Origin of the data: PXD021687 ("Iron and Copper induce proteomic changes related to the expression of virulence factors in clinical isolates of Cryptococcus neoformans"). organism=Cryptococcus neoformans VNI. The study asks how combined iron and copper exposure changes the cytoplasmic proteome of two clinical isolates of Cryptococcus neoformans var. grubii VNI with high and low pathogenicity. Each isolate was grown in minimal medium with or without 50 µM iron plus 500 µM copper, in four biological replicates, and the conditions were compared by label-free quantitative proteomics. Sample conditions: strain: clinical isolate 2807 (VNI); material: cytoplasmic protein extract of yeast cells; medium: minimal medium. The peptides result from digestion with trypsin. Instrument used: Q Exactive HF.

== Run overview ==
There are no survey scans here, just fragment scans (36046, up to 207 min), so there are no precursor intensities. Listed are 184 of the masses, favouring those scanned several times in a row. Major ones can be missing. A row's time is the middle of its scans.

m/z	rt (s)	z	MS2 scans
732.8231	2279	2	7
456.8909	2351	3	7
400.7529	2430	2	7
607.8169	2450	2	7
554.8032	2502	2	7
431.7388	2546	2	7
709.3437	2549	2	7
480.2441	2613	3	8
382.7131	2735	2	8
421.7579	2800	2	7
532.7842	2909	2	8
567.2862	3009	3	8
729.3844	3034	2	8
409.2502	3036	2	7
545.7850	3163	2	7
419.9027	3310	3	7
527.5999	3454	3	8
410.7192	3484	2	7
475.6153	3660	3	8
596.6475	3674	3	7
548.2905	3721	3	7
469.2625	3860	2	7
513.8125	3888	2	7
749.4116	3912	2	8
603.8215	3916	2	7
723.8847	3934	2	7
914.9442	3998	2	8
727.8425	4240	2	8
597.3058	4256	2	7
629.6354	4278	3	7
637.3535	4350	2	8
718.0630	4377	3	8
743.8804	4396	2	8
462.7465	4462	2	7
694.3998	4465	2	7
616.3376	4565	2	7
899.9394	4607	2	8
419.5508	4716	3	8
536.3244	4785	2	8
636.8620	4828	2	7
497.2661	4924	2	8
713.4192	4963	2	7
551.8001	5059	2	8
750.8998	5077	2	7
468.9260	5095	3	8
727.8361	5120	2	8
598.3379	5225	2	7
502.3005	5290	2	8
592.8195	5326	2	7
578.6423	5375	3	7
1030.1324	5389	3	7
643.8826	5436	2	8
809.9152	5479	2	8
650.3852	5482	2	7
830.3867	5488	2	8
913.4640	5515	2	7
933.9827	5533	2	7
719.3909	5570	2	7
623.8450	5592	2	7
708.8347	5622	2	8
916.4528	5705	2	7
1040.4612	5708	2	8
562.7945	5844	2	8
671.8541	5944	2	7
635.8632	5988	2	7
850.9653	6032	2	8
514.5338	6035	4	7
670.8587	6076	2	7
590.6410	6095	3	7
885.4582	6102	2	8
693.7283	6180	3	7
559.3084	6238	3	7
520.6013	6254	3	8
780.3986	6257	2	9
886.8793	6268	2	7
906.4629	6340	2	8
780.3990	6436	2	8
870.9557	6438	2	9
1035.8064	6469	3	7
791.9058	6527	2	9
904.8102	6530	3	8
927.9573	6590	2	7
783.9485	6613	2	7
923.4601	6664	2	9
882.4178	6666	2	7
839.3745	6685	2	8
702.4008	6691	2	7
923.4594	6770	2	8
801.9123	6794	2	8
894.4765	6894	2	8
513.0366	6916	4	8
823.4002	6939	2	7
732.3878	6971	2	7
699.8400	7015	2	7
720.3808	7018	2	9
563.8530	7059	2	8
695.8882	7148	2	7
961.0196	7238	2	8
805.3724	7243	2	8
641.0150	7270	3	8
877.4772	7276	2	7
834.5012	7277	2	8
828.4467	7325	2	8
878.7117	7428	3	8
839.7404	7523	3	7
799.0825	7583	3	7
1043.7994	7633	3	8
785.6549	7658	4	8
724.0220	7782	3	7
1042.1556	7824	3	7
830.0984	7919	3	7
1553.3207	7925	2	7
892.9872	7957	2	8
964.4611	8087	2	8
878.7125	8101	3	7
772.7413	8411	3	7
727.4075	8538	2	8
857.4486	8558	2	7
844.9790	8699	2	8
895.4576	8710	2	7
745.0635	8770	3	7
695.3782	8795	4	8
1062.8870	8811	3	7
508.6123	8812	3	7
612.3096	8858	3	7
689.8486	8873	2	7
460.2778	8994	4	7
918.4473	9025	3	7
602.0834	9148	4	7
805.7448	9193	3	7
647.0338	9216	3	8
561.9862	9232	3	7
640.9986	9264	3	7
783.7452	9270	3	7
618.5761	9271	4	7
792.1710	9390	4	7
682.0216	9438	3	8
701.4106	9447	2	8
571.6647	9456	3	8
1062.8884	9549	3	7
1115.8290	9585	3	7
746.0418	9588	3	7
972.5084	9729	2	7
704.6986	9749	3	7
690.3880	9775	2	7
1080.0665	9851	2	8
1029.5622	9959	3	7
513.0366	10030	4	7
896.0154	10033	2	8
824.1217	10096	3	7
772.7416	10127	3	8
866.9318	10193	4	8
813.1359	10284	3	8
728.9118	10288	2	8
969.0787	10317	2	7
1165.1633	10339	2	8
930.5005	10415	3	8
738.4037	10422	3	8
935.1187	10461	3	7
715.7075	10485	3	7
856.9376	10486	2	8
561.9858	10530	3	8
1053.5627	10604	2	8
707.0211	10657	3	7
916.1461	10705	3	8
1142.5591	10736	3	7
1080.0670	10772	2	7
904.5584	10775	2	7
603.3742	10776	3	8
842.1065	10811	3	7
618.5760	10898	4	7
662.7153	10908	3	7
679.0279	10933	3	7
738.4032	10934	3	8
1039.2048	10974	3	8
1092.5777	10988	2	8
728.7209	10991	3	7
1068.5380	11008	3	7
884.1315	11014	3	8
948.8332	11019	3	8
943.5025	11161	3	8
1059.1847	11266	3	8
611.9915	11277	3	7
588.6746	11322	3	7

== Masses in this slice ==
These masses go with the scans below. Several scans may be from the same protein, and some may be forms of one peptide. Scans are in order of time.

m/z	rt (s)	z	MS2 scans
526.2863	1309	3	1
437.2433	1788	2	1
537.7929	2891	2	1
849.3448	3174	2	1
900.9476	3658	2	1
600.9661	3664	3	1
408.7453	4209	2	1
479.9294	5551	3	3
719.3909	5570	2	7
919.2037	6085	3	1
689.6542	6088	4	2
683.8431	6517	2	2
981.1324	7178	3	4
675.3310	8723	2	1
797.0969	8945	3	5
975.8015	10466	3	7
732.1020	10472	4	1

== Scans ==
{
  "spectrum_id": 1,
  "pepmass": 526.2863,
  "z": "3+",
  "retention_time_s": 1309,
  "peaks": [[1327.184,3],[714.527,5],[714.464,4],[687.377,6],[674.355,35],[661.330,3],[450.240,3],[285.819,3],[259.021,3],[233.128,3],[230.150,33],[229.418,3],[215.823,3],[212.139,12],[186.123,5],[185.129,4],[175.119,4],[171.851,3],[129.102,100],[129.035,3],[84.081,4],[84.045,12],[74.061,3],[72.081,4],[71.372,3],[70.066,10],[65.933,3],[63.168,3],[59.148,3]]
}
Assignment: TKPYSGQKPGTSGLR, probability 0.60
From: phosphoglucomutase (alpha-D-glucose-1,6-bisphosphate-dependent) (CNAG_06313, J9W313), if the peptide is right
Peak annotations: [(70.066, "imm(P)"), (74.061, "a1"), (84.045, "imm(Q-NH3)"), (84.081, "imm(K-NH3)"), (175.119, "y1"), (212.139, "b2-H2O"), (230.150, "b2"), (661.330, "int PYSGQK"), (674.355, "y13^2"), (687.377, "y7")]

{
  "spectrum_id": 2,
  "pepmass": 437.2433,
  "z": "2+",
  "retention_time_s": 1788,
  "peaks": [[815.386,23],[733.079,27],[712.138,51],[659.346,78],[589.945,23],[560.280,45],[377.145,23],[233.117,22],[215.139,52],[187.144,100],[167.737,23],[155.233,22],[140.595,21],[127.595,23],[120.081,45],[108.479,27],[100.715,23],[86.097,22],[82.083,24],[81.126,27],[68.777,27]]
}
Assignment: TIVVGGDGR, probability 0.90
From: phosphoglucomutase (alpha-D-glucose-1,6-bisphosphate-dependent) (CNAG_06313, J9W313)
Peak annotations: [(86.097, "imm(L/I)"), (187.144, "a2"), (215.139, "b2"), (560.280, "y6"), (659.346, "y7")]

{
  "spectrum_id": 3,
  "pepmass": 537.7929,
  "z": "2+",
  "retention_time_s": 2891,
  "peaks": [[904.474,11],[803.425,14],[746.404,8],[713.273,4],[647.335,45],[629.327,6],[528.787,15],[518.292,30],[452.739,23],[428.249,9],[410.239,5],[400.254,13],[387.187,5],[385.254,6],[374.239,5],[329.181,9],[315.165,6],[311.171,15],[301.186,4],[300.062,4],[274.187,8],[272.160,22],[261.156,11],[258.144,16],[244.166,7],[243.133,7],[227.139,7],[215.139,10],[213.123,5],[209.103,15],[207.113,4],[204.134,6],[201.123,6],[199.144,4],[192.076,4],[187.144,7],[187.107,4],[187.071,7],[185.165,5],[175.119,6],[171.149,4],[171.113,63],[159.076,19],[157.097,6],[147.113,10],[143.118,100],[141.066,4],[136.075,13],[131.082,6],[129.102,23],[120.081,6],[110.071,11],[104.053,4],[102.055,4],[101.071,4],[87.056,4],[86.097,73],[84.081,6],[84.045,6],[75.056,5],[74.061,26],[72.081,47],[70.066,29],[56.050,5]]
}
Assignment: GITGVEGSLGGK, probability 0.99
From: Large ribosomal subunit protein mL46 N-terminal domain-containing protein (CNAG_02842, J9VK85)
Peak annotations: [(72.081, "imm(V)"), (74.061, "imm(T)"), (84.045, "imm(E-H2O)"), (84.081, "imm(K-NH3)"), (86.097, "imm(L/I)"), (102.055, "imm(E)"), (129.102, "y1-H2O"), (131.082, "int TG-CO"), (141.066, "int TG-H2O"), (143.118, "a2"), (147.113, "y1"), (157.097, "int GV"), (159.076, "int TG"), (171.113, "b2"), (187.071, "int EG"), (187.107, "y2-NH3"), (187.144, "int IT-CO"), (201.123, "int SL"), (204.134, "y2"), (215.139, "int IT"), (244.166, "a3"), (258.144, "int TGV"), (261.156, "y3"), (272.160, "b3"), (301.186, "a4"), (311.171, "b4-H2O"), (315.165, "y7-H2O^2"), (329.181, "b4"), (374.239, "y4"), (387.187, "int TGVE"), (400.254, "a5"), (410.239, "b5-H2O"), (428.249, "b5"), (452.739, "y10^2"), (518.292, "y6"), (528.787, "p-H2O^2"), (629.327, "y7-H2O"), (647.335, "y7"), (746.404, "y8"), (803.425, "y9"), (904.474, "y10")]

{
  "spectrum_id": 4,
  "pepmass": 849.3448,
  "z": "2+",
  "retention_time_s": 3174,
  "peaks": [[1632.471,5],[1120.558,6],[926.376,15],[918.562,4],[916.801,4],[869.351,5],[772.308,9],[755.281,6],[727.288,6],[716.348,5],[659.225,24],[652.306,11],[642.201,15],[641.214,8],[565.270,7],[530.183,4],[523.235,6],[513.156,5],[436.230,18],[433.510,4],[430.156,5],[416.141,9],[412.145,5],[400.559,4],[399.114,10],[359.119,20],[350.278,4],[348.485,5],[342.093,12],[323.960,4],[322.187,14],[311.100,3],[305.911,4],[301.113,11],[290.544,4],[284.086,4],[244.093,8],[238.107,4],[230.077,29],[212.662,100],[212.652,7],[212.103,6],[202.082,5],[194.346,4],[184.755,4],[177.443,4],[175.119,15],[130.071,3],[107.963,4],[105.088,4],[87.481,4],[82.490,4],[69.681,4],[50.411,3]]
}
Assignment: DNEGNEIGGC[Carbamidomethyl]SENFR, probability 0.99
From: Lectin, mannose-binding 2 (CNAG_04111, J9VQU8)
Peak annotations: [(175.119, "y1"), (202.082, "a2"), (230.077, "b2"), (244.093, "int NE"), (301.113, "int NEG"), (322.187, "y2"), (342.093, "b3-NH3"), (359.119, "b3"), (399.114, "b4-NH3"), (416.141, "b4"), (430.156, "int EGNE"), (436.230, "y3"), (513.156, "b5-NH3"), (530.183, "b5"), (565.270, "y4"), (641.214, "b6-H2O"), (642.201, "b6-NH3"), (652.306, "y5"), (659.225, "b6"), (755.281, "b7-NH3"), (772.308, "b7"), (869.351, "y7"), (926.376, "y8")]

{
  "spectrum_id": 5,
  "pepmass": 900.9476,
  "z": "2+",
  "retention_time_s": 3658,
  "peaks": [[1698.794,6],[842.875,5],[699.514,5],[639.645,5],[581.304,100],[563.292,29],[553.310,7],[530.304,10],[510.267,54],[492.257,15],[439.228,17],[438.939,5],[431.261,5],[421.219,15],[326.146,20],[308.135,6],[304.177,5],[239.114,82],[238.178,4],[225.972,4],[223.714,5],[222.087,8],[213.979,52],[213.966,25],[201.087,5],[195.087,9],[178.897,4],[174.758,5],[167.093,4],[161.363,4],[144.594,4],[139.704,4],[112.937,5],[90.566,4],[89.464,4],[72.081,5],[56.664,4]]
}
Assignment: THSLAAPYVDTDLQNR, probability 0.90
From: Lectin, mannose-binding 2 (CNAG_04111, J9VQU8)
Peak annotations: [(72.081, "imm(V)"), (239.114, "b2"), (308.135, "b3-H2O"), (326.146, "b3"), (439.228, "b4"), (492.257, "b5-H2O"), (510.267, "b5"), (530.304, "y4"), (553.310, "a6"), (563.292, "b6-H2O"), (581.304, "b6")]

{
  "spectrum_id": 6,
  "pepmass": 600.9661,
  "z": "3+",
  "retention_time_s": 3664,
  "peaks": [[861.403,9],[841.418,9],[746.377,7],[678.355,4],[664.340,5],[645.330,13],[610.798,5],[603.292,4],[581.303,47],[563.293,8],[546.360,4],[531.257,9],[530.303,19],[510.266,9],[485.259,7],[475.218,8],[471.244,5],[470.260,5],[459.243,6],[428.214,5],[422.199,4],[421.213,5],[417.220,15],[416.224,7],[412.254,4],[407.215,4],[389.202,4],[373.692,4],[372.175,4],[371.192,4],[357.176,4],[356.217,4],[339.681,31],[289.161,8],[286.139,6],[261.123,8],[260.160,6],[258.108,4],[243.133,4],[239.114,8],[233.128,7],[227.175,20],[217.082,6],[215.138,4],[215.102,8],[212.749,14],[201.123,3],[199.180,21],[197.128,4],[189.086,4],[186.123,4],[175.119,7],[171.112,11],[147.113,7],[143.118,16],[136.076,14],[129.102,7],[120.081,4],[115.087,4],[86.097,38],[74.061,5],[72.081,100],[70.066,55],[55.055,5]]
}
The same neutral mass as scan 5, in a different charge state and at about the same time. Recurring here: scan 5's b2, b5, b6 and y4.
Assignment: THSLAAPYVDTDLQNR, probability 0.99
From: Lectin, mannose-binding 2 (CNAG_04111, J9VQU8)
Peak annotations: [(70.066, "imm(P)"), (72.081, "imm(V)"), (74.061, "a1"), (86.097, "imm(L/I)"), (136.076, "imm(Y)"), (175.119, "y1"), (189.086, "int DT-CO"), (201.123, "int SL"), (215.102, "int VD"), (217.082, "int DT"), (233.128, "int PY-CO"), (239.114, "b2"), (261.123, "int PY"), (289.161, "y2"), (339.681, "b7^2"), (357.176, "int DLQ"), (373.692, "y6^2"), (417.220, "y3"), (421.213, "b8^2"), (422.199, "y7-H2O^2"), (475.218, "int PYVD"), (510.266, "b5"), (530.303, "y4"), (563.293, "b6-H2O"), (581.303, "b6"), (610.798, "y10^2"), (645.330, "y5"), (678.355, "b7"), (746.377, "y6"), (841.418, "b8"), (861.403, "y7")]

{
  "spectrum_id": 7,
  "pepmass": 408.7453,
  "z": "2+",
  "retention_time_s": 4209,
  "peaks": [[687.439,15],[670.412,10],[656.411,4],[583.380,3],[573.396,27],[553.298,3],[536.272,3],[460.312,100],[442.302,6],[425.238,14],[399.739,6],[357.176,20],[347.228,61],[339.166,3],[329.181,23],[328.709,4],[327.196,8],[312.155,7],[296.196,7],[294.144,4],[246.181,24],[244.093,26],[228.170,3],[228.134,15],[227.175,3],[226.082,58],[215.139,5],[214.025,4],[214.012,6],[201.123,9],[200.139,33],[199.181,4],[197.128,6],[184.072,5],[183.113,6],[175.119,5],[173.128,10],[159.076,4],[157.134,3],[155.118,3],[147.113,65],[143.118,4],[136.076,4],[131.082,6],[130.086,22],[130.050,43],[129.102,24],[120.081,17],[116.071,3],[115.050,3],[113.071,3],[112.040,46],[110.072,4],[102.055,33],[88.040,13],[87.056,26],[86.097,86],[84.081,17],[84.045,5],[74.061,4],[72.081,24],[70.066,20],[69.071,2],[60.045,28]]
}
Assignment: [Acetyl]-SNIITVK, probability 0.99
From: phosphoglucomutase (alpha-D-glucose-1,6-bisphosphate-dependent) (CNAG_06313, J9W313)
Peak annotations: [(60.045, "imm(S)"), (72.081, "imm(V)"), (74.061, "imm(T)"), (84.081, "imm(K-NH3)"), (86.097, "imm(L/I)"), (87.056, "imm(N)"), (102.055, "a1"), (129.102, "y1-H2O"), (130.050, "b1"), (130.086, "y1-NH3"), (147.113, "y1"), (173.128, "int TV-CO"), (183.113, "int TV-H2O"), (197.128, "int IT-H2O"), (199.181, "int II-CO"), (200.139, "int NI-CO"), (201.123, "int TV"), (215.139, "int IT"), (226.082, "b2-H2O"), (227.175, "int II"), (228.134, "int NI"), (228.170, "y2-H2O"), (244.093, "b2"), (246.181, "y2"), (329.181, "a3"), (339.166, "b3-H2O"), (347.228, "y3"), (357.176, "b3"), (399.739, "p-H2O^2"), (442.302, "y4-H2O"), (460.312, "y4"), (553.298, "b5-H2O"), (573.396, "y5"), (670.412, "y6-NH3"), (687.439, "y6")]

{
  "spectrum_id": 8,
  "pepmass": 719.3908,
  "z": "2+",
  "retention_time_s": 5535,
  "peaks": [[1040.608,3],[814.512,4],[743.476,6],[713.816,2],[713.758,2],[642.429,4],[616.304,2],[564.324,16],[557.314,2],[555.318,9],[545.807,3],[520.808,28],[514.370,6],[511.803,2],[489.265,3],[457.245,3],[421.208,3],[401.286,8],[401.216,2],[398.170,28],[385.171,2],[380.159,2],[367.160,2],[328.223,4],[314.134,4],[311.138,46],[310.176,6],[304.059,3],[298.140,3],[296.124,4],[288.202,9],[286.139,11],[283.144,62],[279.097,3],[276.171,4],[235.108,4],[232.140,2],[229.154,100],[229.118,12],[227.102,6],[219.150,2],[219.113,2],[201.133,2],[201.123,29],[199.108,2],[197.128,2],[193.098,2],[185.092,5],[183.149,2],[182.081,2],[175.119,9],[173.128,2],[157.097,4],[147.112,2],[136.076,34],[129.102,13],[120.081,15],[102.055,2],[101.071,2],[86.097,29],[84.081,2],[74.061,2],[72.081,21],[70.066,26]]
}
Assignment: YFSPEATQIILR, probability 0.99
From: phosphoglucomutase (alpha-D-glucose-1,6-bisphosphate-dependent) (CNAG_06313, J9W313)
Peak annotations: [(70.066, "imm(P)"), (74.061, "imm(T)"), (86.097, "imm(L/I)"), (101.071, "imm(Q)"), (102.055, "imm(E)"), (120.081, "imm(F)"), (136.076, "imm(Y)"), (157.097, "int SP-CO"), (175.119, "y1"), (185.092, "int SP"), (199.108, "int PE-CO"), (227.102, "int PE"), (235.108, "int FS"), (283.144, "a2"), (288.202, "y2"), (296.124, "int SPE-H2O"), (298.140, "int PEA"), (311.138, "b2"), (314.134, "int SPE"), (380.159, "b3-H2O"), (385.171, "int SPEA"), (398.170, "b3"), (401.286, "y3"), (511.803, "y9-H2O^2"), (514.370, "y4"), (520.808, "y9^2"), (555.318, "y10-H2O^2"), (564.324, "y10^2"), (642.429, "y5"), (743.476, "y6"), (814.512, "y7"), (1040.608, "y9")]

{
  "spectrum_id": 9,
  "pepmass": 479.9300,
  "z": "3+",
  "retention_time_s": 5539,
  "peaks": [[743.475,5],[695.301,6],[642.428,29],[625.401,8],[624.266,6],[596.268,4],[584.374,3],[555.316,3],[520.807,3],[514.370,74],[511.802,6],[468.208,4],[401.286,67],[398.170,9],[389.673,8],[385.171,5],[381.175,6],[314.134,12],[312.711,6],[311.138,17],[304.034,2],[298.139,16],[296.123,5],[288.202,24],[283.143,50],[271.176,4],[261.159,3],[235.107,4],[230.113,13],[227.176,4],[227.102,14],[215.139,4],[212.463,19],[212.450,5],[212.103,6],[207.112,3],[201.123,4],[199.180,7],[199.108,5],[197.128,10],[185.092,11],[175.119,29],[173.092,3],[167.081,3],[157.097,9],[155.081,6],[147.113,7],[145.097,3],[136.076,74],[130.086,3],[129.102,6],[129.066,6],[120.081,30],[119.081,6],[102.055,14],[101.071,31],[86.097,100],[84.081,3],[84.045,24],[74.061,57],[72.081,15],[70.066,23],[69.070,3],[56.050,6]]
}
Same neutral mass as scan 8, at another charge and at about the same time. Recurring here: scan 8's b3, y1, y2, y3, y4, y5, y6 and y9^2.
Assignment: YFSPEATQIILR, probability 0.99
From: phosphoglucomutase (alpha-D-glucose-1,6-bisphosphate-dependent) (CNAG_06313, J9W313)
Peak annotations: [(70.066, "imm(P)"), (74.061, "imm(T)"), (84.045, "imm(E-H2O)"), (86.097, "imm(L/I)"), (101.071, "imm(Q)"), (102.055, "imm(E)"), (120.081, "imm(F)"), (136.076, "imm(Y)"), (145.097, "int AT-CO"), (155.081, "int AT-H2O"), (157.097, "int SP-CO"), (167.081, "int SP-H2O"), (173.092, "int AT"), (175.119, "y1"), (185.092, "int SP"), (199.108, "int PE-CO"), (199.180, "int II-CO"), (207.112, "int FS-CO"), (212.103, "int TQ-H2O"), (227.102, "int PE"), (227.176, "int II"), (230.113, "int TQ"), (235.107, "int FS"), (271.176, "y2-NH3"), (283.143, "a2"), (288.202, "y2"), (296.123, "int SPE-H2O"), (298.139, "int PEA"), (311.138, "b2"), (314.134, "int SPE"), (385.171, "int SPEA"), (398.170, "b3"), (401.286, "y3"), (511.802, "y9-H2O^2"), (514.370, "y4"), (520.807, "y9^2"), (555.316, "y10-H2O^2"), (596.268, "a5"), (624.266, "b5"), (625.401, "y5-NH3"), (642.428, "y5"), (695.301, "b6"), (743.475, "y6")]

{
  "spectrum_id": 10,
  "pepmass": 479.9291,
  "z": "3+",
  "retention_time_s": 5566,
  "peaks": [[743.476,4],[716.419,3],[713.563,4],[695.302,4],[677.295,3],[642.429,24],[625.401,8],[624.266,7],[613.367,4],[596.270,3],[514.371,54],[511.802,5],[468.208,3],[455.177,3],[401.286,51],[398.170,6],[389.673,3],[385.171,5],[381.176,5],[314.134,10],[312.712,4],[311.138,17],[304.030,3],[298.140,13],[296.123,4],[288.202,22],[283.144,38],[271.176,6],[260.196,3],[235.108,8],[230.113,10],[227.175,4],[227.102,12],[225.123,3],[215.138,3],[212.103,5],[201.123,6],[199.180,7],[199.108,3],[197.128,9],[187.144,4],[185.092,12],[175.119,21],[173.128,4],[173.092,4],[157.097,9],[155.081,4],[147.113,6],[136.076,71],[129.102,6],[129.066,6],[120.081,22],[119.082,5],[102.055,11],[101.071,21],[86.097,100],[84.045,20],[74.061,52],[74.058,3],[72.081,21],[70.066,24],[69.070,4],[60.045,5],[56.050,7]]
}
Same neutral mass as scan 8, in a different charge state. Recurring here: scan 8's b2, b3, y1, y2, y3, y4, y5 and y6.
Assignment: YFSPEATQIILR, probability 0.99
From: phosphoglucomutase (alpha-D-glucose-1,6-bisphosphate-dependent) (CNAG_06313, J9W313)
Peak annotations: [(60.045, "imm(S)"), (70.066, "imm(P)"), (74.061, "imm(T)"), (84.045, "imm(E-H2O)"), (86.097, "imm(L/I)"), (101.071, "imm(Q)"), (102.055, "imm(E)"), (120.081, "imm(F)"), (136.076, "imm(Y)"), (155.081, "int AT-H2O"), (157.097, "int SP-CO"), (173.092, "int AT"), (175.119, "y1"), (185.092, "int SP"), (199.108, "int PE-CO"), (199.180, "int II-CO"), (212.103, "int TQ-H2O"), (227.102, "int PE"), (227.175, "int II"), (230.113, "int TQ"), (235.108, "int FS"), (271.176, "y2-NH3"), (283.144, "a2"), (288.202, "y2"), (296.123, "int SPE-H2O"), (298.140, "int PEA"), (311.138, "b2"), (314.134, "int SPE"), (385.171, "int SPEA"), (398.170, "b3"), (401.286, "y3"), (511.802, "y9-H2O^2"), (514.371, "y4"), (596.270, "a5"), (624.266, "b5"), (625.401, "y5-NH3"), (642.429, "y5"), (677.295, "b6-H2O"), (695.302, "b6"), (743.476, "y6")]

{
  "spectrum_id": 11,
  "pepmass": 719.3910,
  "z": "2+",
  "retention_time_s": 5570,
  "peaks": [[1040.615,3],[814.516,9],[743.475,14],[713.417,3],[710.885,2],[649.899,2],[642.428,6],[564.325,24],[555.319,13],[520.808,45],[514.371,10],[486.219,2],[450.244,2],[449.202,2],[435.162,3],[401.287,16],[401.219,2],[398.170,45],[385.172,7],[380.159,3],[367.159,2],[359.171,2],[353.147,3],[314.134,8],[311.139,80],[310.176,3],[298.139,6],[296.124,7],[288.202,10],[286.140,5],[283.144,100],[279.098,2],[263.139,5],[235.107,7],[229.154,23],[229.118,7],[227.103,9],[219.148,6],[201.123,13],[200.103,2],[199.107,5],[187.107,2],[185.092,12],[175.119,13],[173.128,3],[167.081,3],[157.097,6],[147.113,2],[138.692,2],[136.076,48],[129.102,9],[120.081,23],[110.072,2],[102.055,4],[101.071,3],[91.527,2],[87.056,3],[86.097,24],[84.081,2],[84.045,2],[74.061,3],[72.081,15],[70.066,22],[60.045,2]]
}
The same precursor as scan 8. Shared peaks include scan 8's y3, y4, y5, y6, y7, y9, y9^2 and y10^2.
Assignment: YFSPEATQIILR, probability 0.99
From: phosphoglucomutase (alpha-D-glucose-1,6-bisphosphate-dependent) (CNAG_06313, J9W313)
Peak annotations: [(60.045, "imm(S)"), (70.066, "imm(P)"), (74.061, "imm(T)"), (84.045, "imm(E-H2O)"), (86.097, "imm(L/I)"), (101.071, "imm(Q)"), (102.055, "imm(E)"), (120.081, "imm(F)"), (136.076, "imm(Y)"), (157.097, "int SP-CO"), (167.081, "int SP-H2O"), (175.119, "y1"), (185.092, "int SP"), (199.107, "int PE-CO"), (227.103, "int PE"), (235.107, "int FS"), (283.144, "a2"), (288.202, "y2"), (296.124, "int SPE-H2O"), (298.139, "int PEA"), (311.139, "b2"), (314.134, "int SPE"), (380.159, "b3-H2O"), (385.172, "int SPEA"), (398.170, "b3"), (401.287, "y3"), (514.371, "y4"), (520.808, "y9^2"), (555.319, "y10-H2O^2"), (564.325, "y10^2"), (642.428, "y5"), (743.475, "y6"), (814.516, "y7"), (1040.615, "y9")]

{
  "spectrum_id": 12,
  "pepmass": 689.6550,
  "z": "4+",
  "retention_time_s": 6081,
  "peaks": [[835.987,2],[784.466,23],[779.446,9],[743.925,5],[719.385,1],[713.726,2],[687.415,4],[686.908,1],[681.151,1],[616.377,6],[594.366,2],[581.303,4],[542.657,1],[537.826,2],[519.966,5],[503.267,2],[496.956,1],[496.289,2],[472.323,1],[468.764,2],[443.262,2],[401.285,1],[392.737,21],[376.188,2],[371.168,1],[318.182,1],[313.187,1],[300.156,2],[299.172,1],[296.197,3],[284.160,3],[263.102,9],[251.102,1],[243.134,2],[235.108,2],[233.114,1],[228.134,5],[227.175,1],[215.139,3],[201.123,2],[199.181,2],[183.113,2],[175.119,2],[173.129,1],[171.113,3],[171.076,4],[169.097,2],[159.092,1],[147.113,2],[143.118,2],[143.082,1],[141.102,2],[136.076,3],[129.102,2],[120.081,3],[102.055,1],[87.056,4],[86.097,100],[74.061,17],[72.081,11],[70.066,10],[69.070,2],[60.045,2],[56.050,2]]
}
Assignment: IGAANGIKHVILGQNAILSTPAGSALIR, probability 0.99
From: phosphoglucomutase (alpha-D-glucose-1,6-bisphosphate-dependent) (CNAG_06313, J9W313)
Peak annotations: [(60.045, "imm(S)"), (70.066, "imm(P)"), (72.081, "imm(V)"), (74.061, "imm(T)"), (86.097, "imm(L/I)"), (87.056, "imm(N)"), (141.102, "int PA-CO"), (143.082, "int AA"), (143.118, "a2"), (169.097, "int PA"), (171.113, "b2"), (173.129, "int LS-CO"), (175.119, "y1"), (183.113, "int LS-H2O"), (199.181, "int IL-CO"), (201.123, "int LS"), (227.175, "int IL"), (299.172, "int LGQ"), (313.187, "b4"), (371.168, "int GQNA"), (392.737, "y8^2"), (401.285, "y3"), (443.262, "y9^2"), (472.323, "y4"), (496.289, "b15^3"), (519.966, "b16^3"), (537.826, "b11^2"), (594.366, "b12^2"), (616.377, "y6"), (686.908, "b14^2"), (687.415, "y7"), (743.925, "b15^2"), (779.446, "b16^2"), (784.466, "y8"), (835.987, "b17^2")]

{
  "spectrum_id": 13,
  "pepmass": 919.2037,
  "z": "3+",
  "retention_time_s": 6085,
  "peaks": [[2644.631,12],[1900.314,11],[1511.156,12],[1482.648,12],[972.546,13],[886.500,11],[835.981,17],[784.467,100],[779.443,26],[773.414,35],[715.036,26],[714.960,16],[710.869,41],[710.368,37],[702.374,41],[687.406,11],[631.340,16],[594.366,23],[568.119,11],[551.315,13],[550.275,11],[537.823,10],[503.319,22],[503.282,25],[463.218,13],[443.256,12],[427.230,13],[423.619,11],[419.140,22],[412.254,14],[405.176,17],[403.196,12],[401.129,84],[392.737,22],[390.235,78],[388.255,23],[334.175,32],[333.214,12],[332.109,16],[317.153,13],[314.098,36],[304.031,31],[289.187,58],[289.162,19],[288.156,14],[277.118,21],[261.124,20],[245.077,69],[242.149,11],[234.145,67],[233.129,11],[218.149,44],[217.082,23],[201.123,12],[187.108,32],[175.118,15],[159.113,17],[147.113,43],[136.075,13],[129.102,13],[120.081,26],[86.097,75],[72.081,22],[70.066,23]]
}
Same neutral mass as scan 12, in a different charge state and at about the same time. Recurring here: scan 12's b12^2, b16^2, b17^2, y1, y7, y8, y8^2 and y9^2.
Assignment: IGAANGIKHVILGQNAILSTPAGSALIR, probability 0.90
From: phosphoglucomutase (alpha-D-glucose-1,6-bisphosphate-dependent) (CNAG_06313, J9W313)
Peak annotations: [(70.066, "imm(P)"), (72.081, "imm(V)"), (86.097, "imm(L/I)"), (175.118, "y1"), (242.149, "b3"), (392.737, "y8^2"), (412.254, "int ILGQ"), (427.230, "b5"), (443.256, "y9^2"), (537.823, "b11^2"), (594.366, "b12^2"), (687.406, "y7"), (779.443, "b16^2"), (784.467, "y8"), (835.981, "b17^2"), (972.546, "y10")]
Probably mixed in: DESSPYAAMLAAQDVAAK (2+), giving y1 147.113, y2 218.149, b2 245.077, y3 289.187, b3 332.109, y4 388.255, b4 419.140, y5 503.282, y6 631.340, y7 702.374, y8 773.414, y9 886.500

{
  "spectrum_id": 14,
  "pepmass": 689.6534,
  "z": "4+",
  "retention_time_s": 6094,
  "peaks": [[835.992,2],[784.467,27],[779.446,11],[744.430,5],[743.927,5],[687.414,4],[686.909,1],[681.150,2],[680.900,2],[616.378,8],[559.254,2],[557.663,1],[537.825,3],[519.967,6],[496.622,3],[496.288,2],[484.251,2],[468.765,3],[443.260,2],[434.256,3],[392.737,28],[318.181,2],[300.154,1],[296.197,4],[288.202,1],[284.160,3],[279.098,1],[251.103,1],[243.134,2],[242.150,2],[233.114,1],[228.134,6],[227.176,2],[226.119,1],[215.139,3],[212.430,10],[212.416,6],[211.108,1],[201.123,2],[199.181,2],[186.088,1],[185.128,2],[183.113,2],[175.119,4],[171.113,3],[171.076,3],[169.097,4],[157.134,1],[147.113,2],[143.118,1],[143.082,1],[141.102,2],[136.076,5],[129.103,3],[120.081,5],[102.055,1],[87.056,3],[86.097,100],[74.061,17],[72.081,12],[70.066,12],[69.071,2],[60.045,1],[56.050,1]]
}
Same neutral mass as scan 13, at another charge and at about the same time. Shared peaks include that scan's b11^2, b16^2, b17^2, y1, y7, y8, y8^2 and y9^2.
Assignment: IGAANGIKHVILGQNAILSTPAGSALIR, probability 0.99
From: phosphoglucomutase (alpha-D-glucose-1,6-bisphosphate-dependent) (CNAG_06313, J9W313)
Peak annotations: [(60.045, "imm(S)"), (70.066, "imm(P)"), (72.081, "imm(V)"), (74.061, "imm(T)"), (86.097, "imm(L/I)"), (87.056, "imm(N)"), (141.102, "int PA-CO"), (143.082, "int AA"), (143.118, "a2"), (157.134, "int AI-CO"), (169.097, "int PA"), (171.113, "b2"), (175.119, "y1"), (183.113, "int LS-H2O"), (185.128, "int AI"), (186.088, "int AN"), (199.181, "int IL-CO"), (201.123, "int LS"), (226.119, "int PAG"), (227.176, "int IL"), (242.150, "b3"), (288.202, "y2"), (392.737, "y8^2"), (434.256, "y9-H2O^2"), (443.260, "y9^2"), (484.251, "b6"), (496.288, "b15^3"), (496.622, "b15^3 isotope"), (519.967, "b16^3"), (537.825, "b11^2"), (557.663, "b17^3"), (616.378, "y6"), (686.909, "b14^2"), (687.414, "y7"), (743.927, "b15^2"), (744.430, "b15^2 isotope"), (779.446, "b16^2"), (784.467, "y8"), (835.992, "b17^2")]

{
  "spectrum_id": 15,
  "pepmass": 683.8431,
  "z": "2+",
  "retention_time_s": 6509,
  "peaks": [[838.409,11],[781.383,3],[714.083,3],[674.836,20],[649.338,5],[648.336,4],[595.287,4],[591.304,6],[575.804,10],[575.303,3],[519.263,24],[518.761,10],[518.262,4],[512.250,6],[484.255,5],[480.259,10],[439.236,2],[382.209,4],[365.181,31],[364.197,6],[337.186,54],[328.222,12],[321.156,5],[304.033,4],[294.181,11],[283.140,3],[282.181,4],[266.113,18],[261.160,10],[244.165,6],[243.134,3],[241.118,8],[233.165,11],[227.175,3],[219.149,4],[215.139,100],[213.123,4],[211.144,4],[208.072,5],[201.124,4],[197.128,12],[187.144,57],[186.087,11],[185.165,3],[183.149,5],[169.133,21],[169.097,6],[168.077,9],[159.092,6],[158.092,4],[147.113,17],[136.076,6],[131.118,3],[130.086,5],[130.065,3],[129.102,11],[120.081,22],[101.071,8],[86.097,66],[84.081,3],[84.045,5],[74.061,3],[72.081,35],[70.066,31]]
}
Assignment: QGPVFGSVDWFK, probability 0.99
From: Lectin, mannose-binding 2 (CNAG_04111, J9VQU8)
Peak annotations: [(70.066, "imm(P)"), (72.081, "imm(V)"), (84.045, "imm(Q-NH3)"), (84.081, "imm(K-NH3)"), (101.071, "a1"), (120.081, "imm(F)"), (129.102, "y1-H2O"), (130.086, "y1-NH3"), (147.113, "y1"), (158.092, "a2"), (159.092, "imm(W)"), (168.077, "b2-H2O"), (186.087, "b2"), (266.113, "b3-NH3"), (283.140, "b3"), (294.181, "y2"), (364.197, "b4-H2O"), (365.181, "b4-NH3"), (382.209, "b4"), (480.259, "y3"), (512.250, "b5-NH3"), (591.304, "y10^2"), (595.287, "y4"), (674.836, "p-H2O^2"), (781.383, "y6"), (838.409, "y7")]

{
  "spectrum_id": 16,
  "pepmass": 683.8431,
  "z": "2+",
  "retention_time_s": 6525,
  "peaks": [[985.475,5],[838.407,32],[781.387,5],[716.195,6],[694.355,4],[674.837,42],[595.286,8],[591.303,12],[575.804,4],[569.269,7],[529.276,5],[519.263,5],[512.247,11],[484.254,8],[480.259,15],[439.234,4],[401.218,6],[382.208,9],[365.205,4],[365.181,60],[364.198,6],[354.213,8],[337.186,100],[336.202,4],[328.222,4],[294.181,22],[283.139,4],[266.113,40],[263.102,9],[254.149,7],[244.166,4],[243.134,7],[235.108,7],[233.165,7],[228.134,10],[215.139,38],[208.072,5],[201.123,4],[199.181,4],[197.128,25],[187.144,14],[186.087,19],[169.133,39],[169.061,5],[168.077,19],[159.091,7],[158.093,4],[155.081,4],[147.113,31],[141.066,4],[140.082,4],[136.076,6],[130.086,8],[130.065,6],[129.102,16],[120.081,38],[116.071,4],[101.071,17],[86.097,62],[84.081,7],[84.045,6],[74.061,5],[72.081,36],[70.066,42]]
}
Same precursor as scan 15 and at about the same time. The peaks in common include scan 15's b4, y1, y2, y3, y4, y6, y7 and y10^2.
Assignment: QGPVFGSVDWFK, probability 0.99
From: Lectin, mannose-binding 2 (CNAG_04111, J9VQU8)
Peak annotations: [(70.066, "imm(P)"), (72.081, "imm(V)"), (84.045, "imm(Q-NH3)"), (84.081, "imm(K-NH3)"), (101.071, "a1"), (120.081, "imm(F)"), (129.102, "y1-H2O"), (130.086, "y1-NH3"), (147.113, "y1"), (155.081, "int GP"), (158.093, "a2"), (159.091, "imm(W)"), (168.077, "b2-H2O"), (169.061, "b2-NH3"), (169.133, "int PV-CO"), (186.087, "b2"), (197.128, "int PV"), (254.149, "int GPV"), (266.113, "b3-NH3"), (283.139, "b3"), (294.181, "y2"), (354.213, "a4"), (364.198, "b4-H2O"), (365.181, "b4-NH3"), (382.208, "b4"), (401.218, "int GPVF"), (480.259, "y3"), (512.247, "b5-NH3"), (529.276, "b5"), (569.269, "b6-NH3"), (591.303, "y10^2"), (595.286, "y4"), (674.837, "p-H2O^2"), (694.355, "y5"), (781.387, "y6"), (838.407, "y7"), (985.475, "y8")]

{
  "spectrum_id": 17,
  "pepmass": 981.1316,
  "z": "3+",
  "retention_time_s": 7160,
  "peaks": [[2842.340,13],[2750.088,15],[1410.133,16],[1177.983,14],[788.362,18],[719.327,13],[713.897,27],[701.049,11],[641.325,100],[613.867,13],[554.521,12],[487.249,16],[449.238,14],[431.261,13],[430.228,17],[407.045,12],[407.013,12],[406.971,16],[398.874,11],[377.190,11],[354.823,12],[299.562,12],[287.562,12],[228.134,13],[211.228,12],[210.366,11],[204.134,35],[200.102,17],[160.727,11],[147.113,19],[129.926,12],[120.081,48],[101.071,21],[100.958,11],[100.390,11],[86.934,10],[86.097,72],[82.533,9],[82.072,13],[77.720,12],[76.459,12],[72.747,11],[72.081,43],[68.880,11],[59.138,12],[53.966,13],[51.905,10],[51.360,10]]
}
Assignment: IFQQEHYTENFVQAIFSAM[Oxidation]PGGPEGK, probability 0.90
From: phosphoglucomutase (alpha-D-glucose-1,6-bisphosphate-dependent) (CNAG_06313, J9W313)
Peak annotations: [(72.081, "imm(V)"), (86.097, "imm(L/I)"), (101.071, "imm(Q)"), (120.081, "imm(F)"), (147.113, "y1"), (200.102, "int QA"), (204.134, "y2"), (228.134, "int VQ"), (430.228, "y4"), (487.249, "y5"), (641.325, "y7"), (719.327, "b11^2"), (788.362, "y8")]

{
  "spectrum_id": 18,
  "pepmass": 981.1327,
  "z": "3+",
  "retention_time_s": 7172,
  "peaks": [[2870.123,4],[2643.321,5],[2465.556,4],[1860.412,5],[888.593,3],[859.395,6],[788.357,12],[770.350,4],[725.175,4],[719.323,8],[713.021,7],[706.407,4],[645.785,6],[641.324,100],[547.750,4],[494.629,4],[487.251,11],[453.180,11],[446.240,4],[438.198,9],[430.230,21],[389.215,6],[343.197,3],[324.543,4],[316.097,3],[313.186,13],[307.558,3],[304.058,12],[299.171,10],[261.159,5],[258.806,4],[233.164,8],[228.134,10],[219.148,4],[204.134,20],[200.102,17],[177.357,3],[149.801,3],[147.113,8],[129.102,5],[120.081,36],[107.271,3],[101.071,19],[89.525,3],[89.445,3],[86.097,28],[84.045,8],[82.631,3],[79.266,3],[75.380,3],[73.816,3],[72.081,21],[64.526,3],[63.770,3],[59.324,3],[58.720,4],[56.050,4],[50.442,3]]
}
Same precursor as scan 17 and at about the same time. Shared peaks include that scan's b11^2, y1, y2, y4, y5, y7 and y8.
Assignment: IFQQEHYTENFVQAIFSAM[Oxidation]PGGPEGK, probability 0.90
From: phosphoglucomutase (alpha-D-glucose-1,6-bisphosphate-dependent) (CNAG_06313, J9W313)
Peak annotations: [(72.081, "imm(V)"), (84.045, "imm(E-H2O)"), (86.097, "imm(L/I)"), (101.071, "imm(Q)"), (120.081, "imm(F)"), (129.102, "y1-H2O"), (147.113, "y1"), (200.102, "int QA"), (204.134, "y2"), (228.134, "int VQ"), (233.164, "a2"), (261.159, "b2"), (299.171, "int VQA"), (313.186, "int QAI"), (389.215, "b3"), (430.230, "y4"), (438.198, "int PGGPE"), (446.240, "int FVQA"), (453.180, "int FSAM[Oxidation]"), (487.251, "y5"), (641.324, "y7"), (645.785, "b10^2"), (719.323, "b11^2"), (770.350, "y8-H2O"), (788.357, "y8"), (859.395, "y9")]

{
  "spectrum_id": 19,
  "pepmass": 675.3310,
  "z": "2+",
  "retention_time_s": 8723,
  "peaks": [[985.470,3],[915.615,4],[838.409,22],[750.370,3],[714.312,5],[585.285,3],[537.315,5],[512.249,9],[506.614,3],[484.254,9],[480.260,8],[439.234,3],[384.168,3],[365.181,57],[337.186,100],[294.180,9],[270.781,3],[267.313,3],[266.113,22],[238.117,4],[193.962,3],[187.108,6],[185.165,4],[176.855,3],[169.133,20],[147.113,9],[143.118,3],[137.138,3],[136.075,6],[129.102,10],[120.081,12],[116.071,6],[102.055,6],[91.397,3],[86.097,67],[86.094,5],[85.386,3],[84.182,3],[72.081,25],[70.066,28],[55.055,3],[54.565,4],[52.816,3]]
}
Relative to scan 15, this peptide measures about 17.02 Da lighter. Shared peaks include that scan's y1, y2, y3 and y7. Shifted by that mass: that scan's b3 to 266.113, b4 to 365.181.
Assignment: [Gln->pyro-Glu]-QGPVFGSVDWFK, probability 0.99
From: Lectin, mannose-binding 2 (CNAG_04111, J9VQU8)
Peak annotations: [(70.066, "imm(P)"), (72.081, "imm(V)"), (120.081, "imm(F)"), (129.102, "y1-H2O"), (147.113, "y1"), (187.108, "int SV"), (238.117, "a3"), (266.113, "b3"), (294.180, "y2"), (337.186, "a4"), (365.181, "b4"), (480.260, "y3"), (484.254, "a5"), (512.249, "b5"), (838.409, "y7"), (985.470, "y8")]

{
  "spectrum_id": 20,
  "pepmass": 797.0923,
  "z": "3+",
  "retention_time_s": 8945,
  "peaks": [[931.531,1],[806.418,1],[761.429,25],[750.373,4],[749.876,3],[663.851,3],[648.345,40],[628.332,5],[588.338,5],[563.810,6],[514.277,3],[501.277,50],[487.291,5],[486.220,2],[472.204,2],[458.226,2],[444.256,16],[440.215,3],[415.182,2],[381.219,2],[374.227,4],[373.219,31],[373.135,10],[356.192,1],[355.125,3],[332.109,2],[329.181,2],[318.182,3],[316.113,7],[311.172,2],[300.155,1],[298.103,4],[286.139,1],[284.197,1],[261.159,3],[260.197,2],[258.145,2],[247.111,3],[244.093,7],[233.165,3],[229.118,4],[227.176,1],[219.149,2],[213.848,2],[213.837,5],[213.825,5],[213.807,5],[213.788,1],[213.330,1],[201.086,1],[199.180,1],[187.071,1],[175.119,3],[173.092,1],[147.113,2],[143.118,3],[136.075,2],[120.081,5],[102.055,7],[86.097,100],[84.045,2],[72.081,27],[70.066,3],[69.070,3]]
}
Assignment: none found

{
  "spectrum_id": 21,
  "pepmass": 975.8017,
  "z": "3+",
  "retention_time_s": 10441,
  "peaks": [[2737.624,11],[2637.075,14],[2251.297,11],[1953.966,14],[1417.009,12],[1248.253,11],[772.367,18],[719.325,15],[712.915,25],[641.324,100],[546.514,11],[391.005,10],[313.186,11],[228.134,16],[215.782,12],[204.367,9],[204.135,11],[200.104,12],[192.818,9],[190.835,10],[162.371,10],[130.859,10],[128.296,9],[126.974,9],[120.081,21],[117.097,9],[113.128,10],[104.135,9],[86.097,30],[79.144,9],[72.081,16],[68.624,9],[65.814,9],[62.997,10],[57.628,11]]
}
Against scan 17, the neutral mass is about 15.99 Da lighter. Recurring here: scan 17's b11^2, y2 and y7. Moved by the same mass: scan 17's y8 to 772.367.
Assignment: IFQQEHYTENFVQAIFSAMPGGPEGK, probability 0.60
From: phosphoglucomutase (alpha-D-glucose-1,6-bisphosphate-dependent) (CNAG_06313, J9W313), if the peptide is right
Peak annotations: [(72.081, "imm(V)"), (86.097, "imm(L/I)"), (120.081, "imm(F)"), (200.104, "int QA"), (204.135, "y2"), (228.134, "int VQ"), (313.186, "int QAI"), (641.324, "y7"), (719.325, "b11^2"), (772.367, "y8")]

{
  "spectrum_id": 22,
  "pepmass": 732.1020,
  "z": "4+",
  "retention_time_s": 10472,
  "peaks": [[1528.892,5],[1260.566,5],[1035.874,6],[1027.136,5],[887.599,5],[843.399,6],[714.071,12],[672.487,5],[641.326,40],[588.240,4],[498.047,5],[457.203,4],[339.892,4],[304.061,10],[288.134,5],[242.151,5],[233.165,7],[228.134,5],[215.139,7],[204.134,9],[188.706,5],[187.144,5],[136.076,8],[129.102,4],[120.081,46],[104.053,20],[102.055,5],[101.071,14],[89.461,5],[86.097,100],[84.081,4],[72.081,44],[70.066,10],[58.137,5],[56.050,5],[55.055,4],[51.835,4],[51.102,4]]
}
Relative to scan 18, the neutral mass is about 16.00 Da lighter. Recurring here: that scan's y2 and y7. Moved by the same mass: that scan's y9 to 843.399.
Assignment: IFQQEHYTENFVQAIFSAMPGGPEGK, probability 0.60
From: phosphoglucomutase (alpha-D-glucose-1,6-bisphosphate-dependent) (CNAG_06313, J9W313), if the peptide is right
Peak annotations: [(70.066, "imm(P)"), (72.081, "imm(V)"), (84.081, "imm(K-NH3)"), (86.097, "imm(L/I)"), (101.071, "imm(Q)"), (102.055, "imm(E)"), (104.053, "imm(M)"), (120.081, "imm(F)"), (129.102, "y1-H2O"), (136.076, "imm(Y)"), (204.134, "y2"), (228.134, "int VQ"), (233.165, "a2"), (457.203, "y10-NH3^2"), (641.326, "y7"), (843.399, "y9"), (1260.566, "y23-NH3^2")]

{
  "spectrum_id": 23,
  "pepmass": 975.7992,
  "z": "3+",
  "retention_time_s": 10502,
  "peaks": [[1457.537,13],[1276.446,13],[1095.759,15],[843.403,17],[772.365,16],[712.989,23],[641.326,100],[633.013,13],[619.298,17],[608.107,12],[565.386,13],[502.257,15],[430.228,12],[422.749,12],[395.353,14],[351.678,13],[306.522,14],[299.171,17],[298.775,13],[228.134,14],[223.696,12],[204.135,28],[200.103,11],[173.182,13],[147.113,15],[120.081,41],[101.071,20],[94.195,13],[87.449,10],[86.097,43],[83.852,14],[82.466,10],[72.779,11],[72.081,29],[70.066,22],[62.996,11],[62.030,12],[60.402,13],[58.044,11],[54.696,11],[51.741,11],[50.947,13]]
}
Against scan 17, this peptide measures about 16.00 Da lighter. Shared peaks include scan 17's y1, y2, y4 and y7. Shifted by that mass: that scan's y8 to 772.365.
Assignment: IFQQEHYTENFVQAIFSAMPGGPEGK, probability 0.60
From: phosphoglucomutase (alpha-D-glucose-1,6-bisphosphate-dependent) (CNAG_06313, J9W313), if the peptide is right
Peak annotations: [(70.066, "imm(P)"), (72.081, "imm(V)"), (86.097, "imm(L/I)"), (101.071, "imm(Q)"), (120.081, "imm(F)"), (147.113, "y1"), (200.103, "int QA"), (204.135, "y2"), (228.134, "int VQ"), (299.171, "int VQA"), (430.228, "y4"), (641.326, "y7"), (772.365, "y8"), (843.403, "y9")]

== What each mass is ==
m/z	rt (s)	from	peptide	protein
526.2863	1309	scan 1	TKPYSGQKPGTSGLR (uncertain)	phosphoglucomutase (alpha-D-glucose-1,6-bisphosphate-dependent) (J9W313), if the peptide is right
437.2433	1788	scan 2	TIVVGGDGR	phosphoglucomutase (alpha-D-glucose-1,6-bisphosphate-dependent) (J9W313)
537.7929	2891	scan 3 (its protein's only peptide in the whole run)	GITGVEGSLGGK	Large ribosomal subunit protein mL46 N-terminal domain-containing protein (J9VK85) (rests on one peptide)
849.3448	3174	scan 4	DNEGNEIGGC[Carbamidomethyl]SENFR	Lectin, mannose-binding 2 (J9VQU8)
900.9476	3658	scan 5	THSLAAPYVDTDLQNR	Lectin, mannose-binding 2 (J9VQU8)
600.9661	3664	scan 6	THSLAAPYVDTDLQNR	Lectin, mannose-binding 2 (J9VQU8)
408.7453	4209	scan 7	[Acetyl]-SNIITVK	phosphoglucomutase (alpha-D-glucose-1,6-bisphosphate-dependent) (J9W313)
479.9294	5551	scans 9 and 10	YFSPEATQIILR	phosphoglucomutase (alpha-D-glucose-1,6-bisphosphate-dependent) (J9W313)
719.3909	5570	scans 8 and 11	YFSPEATQIILR	phosphoglucomutase (alpha-D-glucose-1,6-bisphosphate-dependent) (J9W313)
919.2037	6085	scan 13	IGAANGIKHVILGQNAILSTPAGSALIR	phosphoglucomutase (alpha-D-glucose-1,6-bisphosphate-dependent) (J9W313)
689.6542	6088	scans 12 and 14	IGAANGIKHVILGQNAILSTPAGSALIR	phosphoglucomutase (alpha-D-glucose-1,6-bisphosphate-dependent) (J9W313)
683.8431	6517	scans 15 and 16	QGPVFGSVDWFK	Lectin, mannose-binding 2 (J9VQU8)
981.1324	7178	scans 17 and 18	IFQQEHYTENFVQAIFSAM[Oxidation]PGGPEGK	phosphoglucomutase (alpha-D-glucose-1,6-bisphosphate-dependent) (J9W313)
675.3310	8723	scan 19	[Gln->pyro-Glu]-QGPVFGSVDWFK	Lectin, mannose-binding 2 (J9VQU8)
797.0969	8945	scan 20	unassigned	-
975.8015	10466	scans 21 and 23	IFQQEHYTENFVQAIFSAMPGGPEGK (uncertain)	phosphoglucomutase (alpha-D-glucose-1,6-bisphosphate-dependent) (J9W313), if the peptide is right
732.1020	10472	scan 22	IFQQEHYTENFVQAIFSAMPGGPEGK (uncertain)	phosphoglucomutase (alpha-D-glucose-1,6-bisphosphate-dependent) (J9W313), if the peptide is right

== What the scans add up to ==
- Scans 2, 7, 8, 9, 10, 11, 12, 13, 14, 17 and 18: 5 peptides of phosphoglucomutase (alpha-D-glucose-1,6-bisphosphate-dependent) (CNAG_06313, J9W313). These scans cover residues 2-8 and 28-102 of its 561 residues. Scans 1, 21, 22 and 23 may belong here too.
- Scans 4, 5, 6, 15, 16 and 19: 3 peptides of Lectin, mannose-binding 2 (CNAG_04111, J9VQU8). These scans cover residues 42-57, 128-139 and 176-190 of its 344 residues.